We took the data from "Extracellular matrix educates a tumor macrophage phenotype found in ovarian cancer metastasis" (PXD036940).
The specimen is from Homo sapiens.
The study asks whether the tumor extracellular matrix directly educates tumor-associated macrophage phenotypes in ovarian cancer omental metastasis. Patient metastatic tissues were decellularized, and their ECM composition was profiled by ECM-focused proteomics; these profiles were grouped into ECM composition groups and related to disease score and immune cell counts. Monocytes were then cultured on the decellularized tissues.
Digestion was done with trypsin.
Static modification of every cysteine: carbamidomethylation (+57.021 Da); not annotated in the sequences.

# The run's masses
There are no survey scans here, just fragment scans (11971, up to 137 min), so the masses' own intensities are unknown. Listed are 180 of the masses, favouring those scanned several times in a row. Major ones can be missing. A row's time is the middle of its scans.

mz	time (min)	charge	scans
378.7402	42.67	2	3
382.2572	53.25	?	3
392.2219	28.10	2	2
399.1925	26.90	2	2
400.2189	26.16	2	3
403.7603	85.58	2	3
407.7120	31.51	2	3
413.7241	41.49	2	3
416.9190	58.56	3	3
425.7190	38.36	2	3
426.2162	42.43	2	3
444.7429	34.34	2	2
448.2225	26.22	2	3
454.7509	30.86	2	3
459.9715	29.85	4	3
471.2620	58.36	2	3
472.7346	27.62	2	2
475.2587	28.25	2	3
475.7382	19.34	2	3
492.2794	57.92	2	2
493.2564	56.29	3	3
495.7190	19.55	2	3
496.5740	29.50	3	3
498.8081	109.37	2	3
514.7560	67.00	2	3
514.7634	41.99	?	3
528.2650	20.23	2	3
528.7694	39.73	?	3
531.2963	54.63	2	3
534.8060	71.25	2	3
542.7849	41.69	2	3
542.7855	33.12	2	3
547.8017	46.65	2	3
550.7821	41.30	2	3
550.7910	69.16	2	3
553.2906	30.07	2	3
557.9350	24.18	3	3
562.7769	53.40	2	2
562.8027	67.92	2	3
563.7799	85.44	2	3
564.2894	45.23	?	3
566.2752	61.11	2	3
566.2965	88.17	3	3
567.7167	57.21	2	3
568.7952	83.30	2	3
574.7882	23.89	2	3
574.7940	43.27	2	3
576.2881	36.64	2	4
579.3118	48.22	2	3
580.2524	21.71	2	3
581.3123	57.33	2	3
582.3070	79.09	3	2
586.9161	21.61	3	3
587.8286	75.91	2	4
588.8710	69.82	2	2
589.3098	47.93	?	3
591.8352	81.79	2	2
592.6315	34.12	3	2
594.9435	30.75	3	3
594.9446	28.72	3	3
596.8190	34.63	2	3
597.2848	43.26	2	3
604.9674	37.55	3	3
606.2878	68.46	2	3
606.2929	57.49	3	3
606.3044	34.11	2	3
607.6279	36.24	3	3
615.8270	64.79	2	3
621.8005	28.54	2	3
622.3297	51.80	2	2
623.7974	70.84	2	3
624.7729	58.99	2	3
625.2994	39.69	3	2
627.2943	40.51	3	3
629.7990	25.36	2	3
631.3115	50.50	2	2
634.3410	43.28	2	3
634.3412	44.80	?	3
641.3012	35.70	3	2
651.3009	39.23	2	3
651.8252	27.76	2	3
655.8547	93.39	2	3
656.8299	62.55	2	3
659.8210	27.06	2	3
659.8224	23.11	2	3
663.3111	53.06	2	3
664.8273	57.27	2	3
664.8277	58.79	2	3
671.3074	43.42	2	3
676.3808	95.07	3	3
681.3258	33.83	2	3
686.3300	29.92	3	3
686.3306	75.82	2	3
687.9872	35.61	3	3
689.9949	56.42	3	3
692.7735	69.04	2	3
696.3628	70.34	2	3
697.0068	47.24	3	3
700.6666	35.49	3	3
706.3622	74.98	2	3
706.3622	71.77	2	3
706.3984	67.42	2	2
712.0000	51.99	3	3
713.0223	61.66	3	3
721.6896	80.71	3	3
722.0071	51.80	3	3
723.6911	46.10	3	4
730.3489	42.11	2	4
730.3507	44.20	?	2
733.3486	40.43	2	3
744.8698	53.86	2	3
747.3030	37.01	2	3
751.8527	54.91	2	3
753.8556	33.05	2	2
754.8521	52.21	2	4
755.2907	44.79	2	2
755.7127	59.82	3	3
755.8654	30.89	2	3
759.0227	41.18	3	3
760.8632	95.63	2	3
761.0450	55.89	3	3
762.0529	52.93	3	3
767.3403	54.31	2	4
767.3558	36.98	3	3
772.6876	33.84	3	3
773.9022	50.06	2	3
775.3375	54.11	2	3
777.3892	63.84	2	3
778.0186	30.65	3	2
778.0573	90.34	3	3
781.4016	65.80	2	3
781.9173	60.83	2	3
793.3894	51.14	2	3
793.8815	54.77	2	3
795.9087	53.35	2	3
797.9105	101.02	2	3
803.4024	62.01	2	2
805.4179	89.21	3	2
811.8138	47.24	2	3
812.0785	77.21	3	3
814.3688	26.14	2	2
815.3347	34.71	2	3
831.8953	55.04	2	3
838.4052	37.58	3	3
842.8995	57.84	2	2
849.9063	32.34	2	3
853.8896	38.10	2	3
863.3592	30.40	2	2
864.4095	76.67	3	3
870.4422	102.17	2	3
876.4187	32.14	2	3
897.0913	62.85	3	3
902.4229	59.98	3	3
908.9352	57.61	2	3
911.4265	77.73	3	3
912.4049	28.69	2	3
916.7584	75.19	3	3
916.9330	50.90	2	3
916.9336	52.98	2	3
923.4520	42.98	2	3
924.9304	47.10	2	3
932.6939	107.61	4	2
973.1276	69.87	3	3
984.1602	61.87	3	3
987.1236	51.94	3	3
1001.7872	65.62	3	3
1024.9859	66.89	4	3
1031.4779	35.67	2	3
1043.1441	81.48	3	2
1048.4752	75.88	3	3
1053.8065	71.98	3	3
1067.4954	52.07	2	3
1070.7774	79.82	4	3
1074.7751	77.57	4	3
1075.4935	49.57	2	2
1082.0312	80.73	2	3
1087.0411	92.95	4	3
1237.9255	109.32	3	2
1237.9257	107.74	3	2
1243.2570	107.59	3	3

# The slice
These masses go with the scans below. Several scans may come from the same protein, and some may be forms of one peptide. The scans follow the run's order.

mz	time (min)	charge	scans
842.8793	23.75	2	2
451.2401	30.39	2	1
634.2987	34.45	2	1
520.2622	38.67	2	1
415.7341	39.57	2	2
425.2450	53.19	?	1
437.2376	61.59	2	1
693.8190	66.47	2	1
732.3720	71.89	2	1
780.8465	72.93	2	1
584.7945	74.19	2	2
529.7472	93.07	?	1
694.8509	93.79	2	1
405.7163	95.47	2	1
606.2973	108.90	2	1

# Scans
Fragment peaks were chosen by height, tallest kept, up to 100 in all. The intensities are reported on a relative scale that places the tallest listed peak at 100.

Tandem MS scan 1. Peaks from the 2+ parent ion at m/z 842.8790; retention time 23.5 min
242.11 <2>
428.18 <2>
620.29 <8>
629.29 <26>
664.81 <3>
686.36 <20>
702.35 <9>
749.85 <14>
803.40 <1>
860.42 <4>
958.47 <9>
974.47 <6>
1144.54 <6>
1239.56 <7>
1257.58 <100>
Peak annotations:
- 702.35: y7
- 803.40: y8
- 860.42: y9
- 974.47: y10
- 1257.58: y13
- 629.29: y13++
- 664.81: y14++
- 749.85: y16++
- 428.18: b5
- 1239.56: y13-H2O
- 620.29: y13-H2O++
- 242.11: int(P(ox)GA)
Likeliest peptide: GEP(ox)GAPGENGTP(ox)GQTGAR, probability 35%; alternatively something else, probability 65%
Protein: Collagen alpha-2(I) chain (COL1A2, P08123), if the peptide is right

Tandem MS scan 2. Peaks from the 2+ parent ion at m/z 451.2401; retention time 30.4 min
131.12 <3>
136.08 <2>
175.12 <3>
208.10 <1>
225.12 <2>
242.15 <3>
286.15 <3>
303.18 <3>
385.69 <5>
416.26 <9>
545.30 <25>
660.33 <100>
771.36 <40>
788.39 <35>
Peak annotations:
- 175.12: y1
- 303.18: y2
- 416.26: y3
- 545.30: y4
- 660.33: y5
- 788.39: y6
- 242.15: b2
- 286.15: y2-NH3
- 771.36: y6-NH3
- 385.69: y6-H2O++
- 225.12: b2-NH3
Likeliest peptide: LQDEIQR, probability 99%
Protein: Cingulin (CGN, Q9P2M7) (or a close relative)

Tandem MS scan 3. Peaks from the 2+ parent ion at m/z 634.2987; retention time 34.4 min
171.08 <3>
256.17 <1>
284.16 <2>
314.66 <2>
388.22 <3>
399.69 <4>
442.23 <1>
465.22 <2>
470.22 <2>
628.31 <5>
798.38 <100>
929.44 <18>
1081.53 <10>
Peak annotations:
- 628.31: y6
- 314.66: y6++
- 798.38: y8
- 399.69: y8++
- 1081.53: y11
- 470.22: b5
- 442.23: a5
- 171.08: int(P(ox)G)
- 284.16: int(P(ox)GL)
Likeliest peptide: GEP(ox)GLP(ox)GPP(ox)GEGR, probability 35%; alternatively something else, probability 65%
Protein: Collagen alpha-2(VIII) chain (COL8A2, P25067), if the peptide is right

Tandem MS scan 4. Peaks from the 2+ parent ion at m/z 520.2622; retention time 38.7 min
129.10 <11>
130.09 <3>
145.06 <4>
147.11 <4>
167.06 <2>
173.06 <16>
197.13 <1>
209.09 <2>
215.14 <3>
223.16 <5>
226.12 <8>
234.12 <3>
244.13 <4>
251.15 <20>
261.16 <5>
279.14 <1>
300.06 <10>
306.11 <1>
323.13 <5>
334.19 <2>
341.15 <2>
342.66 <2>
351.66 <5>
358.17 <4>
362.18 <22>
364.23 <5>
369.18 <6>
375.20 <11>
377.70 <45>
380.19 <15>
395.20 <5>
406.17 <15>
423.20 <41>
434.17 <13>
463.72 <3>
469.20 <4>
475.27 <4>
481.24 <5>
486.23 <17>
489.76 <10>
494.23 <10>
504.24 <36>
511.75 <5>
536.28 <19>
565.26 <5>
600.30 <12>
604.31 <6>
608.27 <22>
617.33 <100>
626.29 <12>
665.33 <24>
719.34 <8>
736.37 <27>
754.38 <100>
Peak annotations:
- 147.11: y1
- 261.16: y2
- 375.20: y3
- 504.24: y4
- 617.33: y5
- 754.38: y6
- 377.70: y6++
- 173.06: b1
- 423.20: b3
- 536.28: b4
- 665.33: b5
- 129.10: y1-H2O
- 130.09: y1-NH3
- 244.13: y2-NH3
- 358.17: y3-NH3
- 486.23: y4-H2O
- 600.30: y5-NH3
- 736.37: y6-H2O
- 369.18: y6-NH3++
- 145.06: a1
- 395.20: a3
- 511.75: p-NH3++
- 223.16: int(IH-CO)
- 251.15: int(IH)
- 362.18: int(HLE-H2O)
- 364.23: int(IHL)
- 380.19: int(HLE)
- 494.23: int(HLEN)
Likeliest peptide: (carb)-EIHLENNK, probability 90%
Protein: Asporin (ASPN, Q9BXN1)

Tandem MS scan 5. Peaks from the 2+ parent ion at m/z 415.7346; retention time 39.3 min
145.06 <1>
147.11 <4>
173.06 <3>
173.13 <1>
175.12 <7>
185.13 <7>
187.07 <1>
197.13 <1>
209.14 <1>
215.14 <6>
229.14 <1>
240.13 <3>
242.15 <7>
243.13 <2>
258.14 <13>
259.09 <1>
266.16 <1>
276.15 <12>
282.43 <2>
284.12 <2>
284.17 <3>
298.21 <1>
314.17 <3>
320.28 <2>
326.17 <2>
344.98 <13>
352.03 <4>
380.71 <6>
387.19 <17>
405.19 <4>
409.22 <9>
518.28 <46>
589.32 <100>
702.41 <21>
Peak annotations:
- 147.11: y1
- 276.15: y2
- 518.28: y4
- 589.32: y5
- 702.41: y6
- 242.15: b3
- 258.14: y2-H2O
- 387.19: y3-H2O
- 185.13: int(AL)
- 215.14: int(LE-CO)
- 243.13: int(LE)
- 259.09: int(EE)
- 298.21: int(LAL)
- 314.17: int(ALE)
Likeliest peptide: GALALEEK, probability 99%
Protein: Myosin-9 (MYH9, P35579)

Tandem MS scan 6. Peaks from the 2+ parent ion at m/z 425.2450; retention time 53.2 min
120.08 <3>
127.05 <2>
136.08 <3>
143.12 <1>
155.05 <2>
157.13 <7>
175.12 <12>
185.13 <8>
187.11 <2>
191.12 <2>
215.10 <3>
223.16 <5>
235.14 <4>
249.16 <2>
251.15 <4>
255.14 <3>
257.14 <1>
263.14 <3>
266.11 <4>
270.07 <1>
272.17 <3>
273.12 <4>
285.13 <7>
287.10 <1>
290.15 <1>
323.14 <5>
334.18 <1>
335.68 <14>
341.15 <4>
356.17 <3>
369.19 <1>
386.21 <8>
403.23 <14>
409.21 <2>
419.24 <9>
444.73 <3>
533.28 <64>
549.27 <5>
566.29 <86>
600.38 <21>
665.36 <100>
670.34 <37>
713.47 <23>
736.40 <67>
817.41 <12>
Peak annotations:
- 175.12: y1
- 290.15: y2
- 403.23: y3
- 566.29: y4
- 665.36: y5
- 736.40: y6
- 185.13: b2
- 273.12: y2-NH3
- 549.27: y4-NH3
- 157.13: a2
- 235.14: int(VY-CO)
- 263.14: int(VY)
- 334.18: int(AVY)
- 136.08: imm(Y)
Likeliest peptide: LAVYIDR, probability 99%
Protein: Prelamin-A/C (LMNA, P02545)
Probably co-isolated: GNDVAFHFNPR, charge 3, m/z 425.21; its peaks: y2 272.17, b3 287.10, y3 386.21, y4 533.28, y5 670.34, y6 817.41

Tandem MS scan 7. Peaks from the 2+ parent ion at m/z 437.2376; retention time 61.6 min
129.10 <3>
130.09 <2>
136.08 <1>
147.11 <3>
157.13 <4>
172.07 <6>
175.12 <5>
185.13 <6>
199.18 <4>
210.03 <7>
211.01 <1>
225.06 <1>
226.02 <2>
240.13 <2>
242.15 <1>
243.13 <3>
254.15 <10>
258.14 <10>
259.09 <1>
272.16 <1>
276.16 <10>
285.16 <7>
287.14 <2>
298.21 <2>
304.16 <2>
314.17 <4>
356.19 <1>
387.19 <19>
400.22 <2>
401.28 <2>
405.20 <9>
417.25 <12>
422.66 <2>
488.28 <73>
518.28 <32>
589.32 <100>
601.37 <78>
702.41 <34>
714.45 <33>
Compared with scan 5, the neutral mass is about 43.01 Da heavier. Shared peaks include that scan's y1, y2, y4, y5 and y6. Shifted by that mass: scan 5's b3 to 285.16.
Peak annotations:
- 147.11: y1
- 276.16: y2
- 405.20: y3
- 518.28: y4
- 589.32: y5
- 702.41: y6
- 172.07: b2
- 285.16: b3
- 356.19: b4
- 129.10: y1-H2O
- 130.09: y1-NH3
- 258.14: y2-H2O
- 387.19: y3-H2O
- 157.13: int(AL-CO)
- 185.13: int(AL)
- 243.13: int(LE)
- 259.09: int(EE)
- 298.21: int(LAL)
- 314.17: int(ALE)
Likeliest peptide: (carb)-GALALEEK, probability 85%; alternatively something else, probability 15%
Protein: Myosin-9 (MYH9, P35579)

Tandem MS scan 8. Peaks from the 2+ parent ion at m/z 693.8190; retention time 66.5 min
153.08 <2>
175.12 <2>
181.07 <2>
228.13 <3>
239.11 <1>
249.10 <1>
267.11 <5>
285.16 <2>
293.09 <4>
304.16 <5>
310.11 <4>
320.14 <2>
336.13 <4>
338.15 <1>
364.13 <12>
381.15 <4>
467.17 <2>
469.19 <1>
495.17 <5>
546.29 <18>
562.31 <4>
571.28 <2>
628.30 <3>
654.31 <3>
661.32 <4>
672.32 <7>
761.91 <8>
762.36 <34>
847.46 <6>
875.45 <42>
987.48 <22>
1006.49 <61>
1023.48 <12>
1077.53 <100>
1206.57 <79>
Peak annotations:
- 175.12: y1
- 304.16: y2
- 546.29: y4
- 661.32: y5
- 762.36: y6
- 875.45: y7
- 1006.49: y8
- 1077.53: y9
- 1206.57: y10
- 181.07: b1
- 310.11: b2
- 381.15: b3
- 153.08: a1
Likeliest peptide: (carb)-HEAMITDLEER, probability 90%
Protein: Myosin-9 (MYH9, P35579)

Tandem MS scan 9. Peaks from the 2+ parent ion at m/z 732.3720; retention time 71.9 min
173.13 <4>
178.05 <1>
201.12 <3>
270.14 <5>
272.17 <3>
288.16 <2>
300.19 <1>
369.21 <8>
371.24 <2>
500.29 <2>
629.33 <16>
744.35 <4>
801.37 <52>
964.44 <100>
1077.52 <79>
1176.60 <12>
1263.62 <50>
Peak annotations:
- 272.17: y2
- 371.24: y3
- 500.29: y4
- 629.33: y5
- 744.35: y6
- 801.37: y7
- 964.44: y8
- 1077.52: y9
- 1176.60: y10
- 1263.62: y11
- 201.12: b2
- 288.16: b3
- 270.14: b3-H2O
- 369.21: b4-H2O
- 173.13: a2
- 300.19: int(ISV)
Likeliest peptide: SISVLYGDEEVPR, probability 99%
Protein: Filamin-A (FLNA, P21333)

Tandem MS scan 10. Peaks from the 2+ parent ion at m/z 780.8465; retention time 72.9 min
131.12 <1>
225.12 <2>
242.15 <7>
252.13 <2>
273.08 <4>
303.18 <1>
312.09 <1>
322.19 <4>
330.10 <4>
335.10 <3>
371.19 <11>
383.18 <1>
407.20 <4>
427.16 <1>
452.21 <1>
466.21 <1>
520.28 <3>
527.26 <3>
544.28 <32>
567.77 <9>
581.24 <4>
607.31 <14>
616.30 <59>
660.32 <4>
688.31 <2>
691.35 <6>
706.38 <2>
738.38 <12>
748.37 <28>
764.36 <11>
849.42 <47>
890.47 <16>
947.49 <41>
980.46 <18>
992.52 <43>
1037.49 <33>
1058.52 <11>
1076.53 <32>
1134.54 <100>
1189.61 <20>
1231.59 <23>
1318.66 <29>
Peak annotations:
- 303.18: y3
- 544.28: y6
- 691.35: y7
- 748.37: y8
- 849.42: y9
- 980.46: y10
- 1037.49: y11
- 1134.54: y12
- 567.77: y12++
- 1231.59: y13
- 616.30: y13++
- 273.08: b3
- 330.10: b4
- 427.16: b5
- 581.24: b7
- 527.26: y6-NH3
- 312.09: b4-H2O
- 252.13: int(GPP)
- 383.18: int(PPGM)
Likeliest peptide: (carb)-GDGGPPGMTGFP(ox)GAAGR, probability 40%; alternatively something else, probability 60%
Protein: Collagen alpha-2(I) chain (COL1A2, P08123), if the peptide is right

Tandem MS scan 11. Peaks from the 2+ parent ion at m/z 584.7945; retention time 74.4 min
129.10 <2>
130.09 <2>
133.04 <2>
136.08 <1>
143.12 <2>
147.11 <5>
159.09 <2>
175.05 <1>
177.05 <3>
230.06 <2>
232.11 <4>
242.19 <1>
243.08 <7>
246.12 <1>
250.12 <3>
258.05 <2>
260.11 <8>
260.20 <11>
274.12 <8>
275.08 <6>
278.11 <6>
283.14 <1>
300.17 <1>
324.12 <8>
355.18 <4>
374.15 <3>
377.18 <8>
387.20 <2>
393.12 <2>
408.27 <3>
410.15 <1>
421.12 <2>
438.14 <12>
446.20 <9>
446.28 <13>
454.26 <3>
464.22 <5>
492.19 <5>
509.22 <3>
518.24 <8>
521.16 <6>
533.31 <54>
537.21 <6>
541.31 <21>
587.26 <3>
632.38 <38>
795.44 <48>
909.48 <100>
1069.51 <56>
Peak annotations:
- 147.11: y1
- 260.20: y2
- 446.28: y3
- 533.31: y4
- 632.38: y5
- 795.44: y6
- 909.48: y7
- 1069.51: y8
- 260.11: b2
- 374.15: b3
- 537.21: b4
- 129.10: y1-H2O
- 130.09: y1-NH3
- 242.19: y2-H2O
- 232.11: a2
- 509.22: a4
- 246.12: int(SW-CO)
- 250.12: int(NY-CO)
- 274.12: int(SW)
- 275.08: int(CN)
- 278.11: int(NY)
- 300.17: int(WI)
- 377.18: int(NYV)
- 387.20: int(SWI)
- 438.14: int(CNY)
- 464.22: int(NYVS)
- 133.04: imm(C(cam))
- 136.08: imm(Y)
- 159.09: imm(W)
Likeliest peptide: VCNYVSWIK, probability 99%
Protein: Serine protease 1 (PRSS1, P00760, Bos taurus), a common contaminant

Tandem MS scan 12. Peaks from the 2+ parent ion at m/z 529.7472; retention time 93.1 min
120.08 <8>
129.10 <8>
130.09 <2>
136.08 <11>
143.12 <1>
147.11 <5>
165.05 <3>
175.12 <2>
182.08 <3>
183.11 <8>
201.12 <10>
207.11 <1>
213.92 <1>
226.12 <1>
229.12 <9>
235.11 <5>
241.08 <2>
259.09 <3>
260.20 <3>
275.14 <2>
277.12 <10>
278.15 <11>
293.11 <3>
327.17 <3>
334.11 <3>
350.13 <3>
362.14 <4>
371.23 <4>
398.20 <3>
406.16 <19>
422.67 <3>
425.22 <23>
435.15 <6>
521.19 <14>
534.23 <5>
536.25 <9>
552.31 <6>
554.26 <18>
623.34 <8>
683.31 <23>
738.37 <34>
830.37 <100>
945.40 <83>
Peak annotations:
- 147.11: y1
- 278.15: y2
- 425.22: y3
- 554.26: y4
- 683.31: y5
- 830.37: y6
- 945.40: y7
- 229.12: b2
- 129.10: y1-H2O
- 130.09: y1-NH3
- 536.25: y4-H2O
- 201.12: a2
- 241.08: int(EE-H2O)
- 259.09: int(EE)
- 277.12: int(FE)
- 406.16: int(FEE)
- 521.19: int(DFEE)
- 120.08: imm(F)
Likeliest peptide: LDFEEFMK, probability 99%
Protein: Mitochondrial adenyl nucleotide antiporter SLC25A24 (SLC25A24, Q6NUK1)

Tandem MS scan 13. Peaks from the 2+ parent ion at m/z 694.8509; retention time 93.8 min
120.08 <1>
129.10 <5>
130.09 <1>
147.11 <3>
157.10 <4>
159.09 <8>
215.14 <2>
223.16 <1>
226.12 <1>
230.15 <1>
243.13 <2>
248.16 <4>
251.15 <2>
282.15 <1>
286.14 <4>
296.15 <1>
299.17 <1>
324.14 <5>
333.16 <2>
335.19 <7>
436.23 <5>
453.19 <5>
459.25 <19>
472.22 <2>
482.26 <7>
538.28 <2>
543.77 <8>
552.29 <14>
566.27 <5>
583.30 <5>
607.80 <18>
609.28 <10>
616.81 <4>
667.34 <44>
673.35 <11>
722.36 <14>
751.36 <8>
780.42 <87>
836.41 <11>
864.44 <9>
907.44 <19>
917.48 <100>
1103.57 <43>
Peak annotations:
- 147.11: y1
- 248.16: y2
- 335.19: y3
- 482.26: y4
- 667.34: y6
- 780.42: y7
- 917.48: y8
- 459.25: y8++
- 1103.57: y9
- 552.29: y9++
- 616.81: y10++
- 157.10: b1
- 286.14: b2
- 472.22: b3
- 609.28: b4
- 722.36: b5
- 836.41: b6
- 907.44: b7
- 130.09: y1-NH3
- 230.15: y2-H2O
- 543.77: y9-NH3++
- 607.80: y10-H2O++
- 129.10: a1
- 223.16: int(HL-CO)
- 251.15: int(HL)
- 296.15: int(WH-CO)
- 299.17: int(LNA)
- 324.14: int(WH)
- 333.16: int(NAF)
- 436.23: int(HLNA)
- 453.19: int(EWH)
- 566.27: int(EWHL)
- 120.08: imm(F)
- 159.09: imm(W)
Likeliest peptide: (carb)-IEWHLNAFSTK, probability 85%; alternatively something else, probability 15%
Protein: Collagen alpha-1(XIV) chain (COL14A1, Q05707)

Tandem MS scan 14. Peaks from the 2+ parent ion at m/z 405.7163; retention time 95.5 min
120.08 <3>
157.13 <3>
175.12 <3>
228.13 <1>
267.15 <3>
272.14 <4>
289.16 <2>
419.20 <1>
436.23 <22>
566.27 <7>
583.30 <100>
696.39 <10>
Peak annotations:
- 175.12: y1
- 436.23: y4
- 583.30: y5
- 696.39: y6
- 228.13: b2
- 419.20: y4-NH3
- 566.27: y5-NH3
- 120.08: imm(F)
Likeliest peptide: NIFGGFR, probability 99%
Protein: Mitochondrial adenyl nucleotide antiporter SLC25A24 (SLC25A24, Q6NUK1)

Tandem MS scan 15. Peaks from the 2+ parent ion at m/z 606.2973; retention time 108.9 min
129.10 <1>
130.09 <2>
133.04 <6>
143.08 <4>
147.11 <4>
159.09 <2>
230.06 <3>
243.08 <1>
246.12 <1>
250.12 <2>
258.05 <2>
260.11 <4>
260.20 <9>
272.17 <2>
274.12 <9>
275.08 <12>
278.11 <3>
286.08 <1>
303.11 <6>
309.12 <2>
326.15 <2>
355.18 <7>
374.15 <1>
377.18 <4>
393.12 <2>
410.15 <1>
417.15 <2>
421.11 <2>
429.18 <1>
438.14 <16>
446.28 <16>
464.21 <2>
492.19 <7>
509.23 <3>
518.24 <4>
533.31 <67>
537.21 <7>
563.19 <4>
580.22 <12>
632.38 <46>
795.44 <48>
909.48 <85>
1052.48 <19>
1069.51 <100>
Compared with scan 11, this peptide measures about 43.01 Da heavier. Recurring here: scan 11's y1, y2, y3, y4, y5, y6, y7 and y8. Moved by the same mass: that scan's b2 to 303.11, b3 to 417.15, b4 to 580.22.
Peak annotations:
- 147.11: y1
- 260.20: y2
- 446.28: y3
- 533.31: y4
- 632.38: y5
- 795.44: y6
- 909.48: y7
- 1069.51: y8
- 143.08: b1
- 303.11: b2
- 417.15: b3
- 580.22: b4
- 129.10: y1-H2O
- 130.09: y1-NH3
- 1052.48: y8-NH3
- 563.19: b4-NH3
- 246.12: int(SW-CO)
- 250.12: int(NY-CO)
- 274.12: int(SW)
- 275.08: int(CN)
- 278.11: int(NY)
- 377.18: int(NYV)
- 438.14: int(CNY)
- 464.21: int(NYVS)
- 537.21: int(CNYV)
- 133.04: imm(C(cam))
- 159.09: imm(W)
Likeliest peptide: (carb)-VCNYVSWIK, probability 65%; alternatively something else, probability 35%
Protein: Serine protease 1 (PRSS1, P00760, Bos taurus), a common contaminant, if the peptide is right

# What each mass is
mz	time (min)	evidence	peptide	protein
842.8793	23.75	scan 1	GEP(ox)GAPGENGTP(ox)GQTGAR (only a guess)	COL1A2, if the peptide is right
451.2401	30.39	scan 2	LQDEIQR	CGN (or a close relative)
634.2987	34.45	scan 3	GEP(ox)GLP(ox)GPP(ox)GEGR (only a guess)	COL8A2, if the peptide is right
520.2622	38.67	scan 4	(carb)-EIHLENNK	ASPN
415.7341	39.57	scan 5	GALALEEK	MYH9
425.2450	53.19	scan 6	LAVYIDR	LMNA
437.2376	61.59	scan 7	(carb)-GALALEEK	MYH9
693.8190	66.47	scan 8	(carb)-HEAMITDLEER	MYH9
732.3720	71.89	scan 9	SISVLYGDEEVPR	FLNA
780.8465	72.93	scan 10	(carb)-GDGGPPGMTGFP(ox)GAAGR (only a guess)	COL1A2, if the peptide is right
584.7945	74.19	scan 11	VCNYVSWIK	PRSS1 of Bos taurus, a contaminant
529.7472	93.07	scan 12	LDFEEFMK	SLC25A24
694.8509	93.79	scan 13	(carb)-IEWHLNAFSTK	COL14A1
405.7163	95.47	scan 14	NIFGGFR	SLC25A24
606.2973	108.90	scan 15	(carb)-VCNYVSWIK (uncertain)	PRSS1 of Bos taurus, a contaminant, if the peptide is right

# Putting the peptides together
- Scans 5, 7 and 8: 2 peptides of Myosin-9 (MYH9, P35579). These scans cover residues 1025-1035 and 1717-1724 of its 1960 residues.
- Scans 12 and 14: 2 peptides of Mitochondrial adenyl nucleotide antiporter SLC25A24 (SLC25A24, Q6NUK1). These scans cover residues 75-82 and 233-239 of its 477 residues.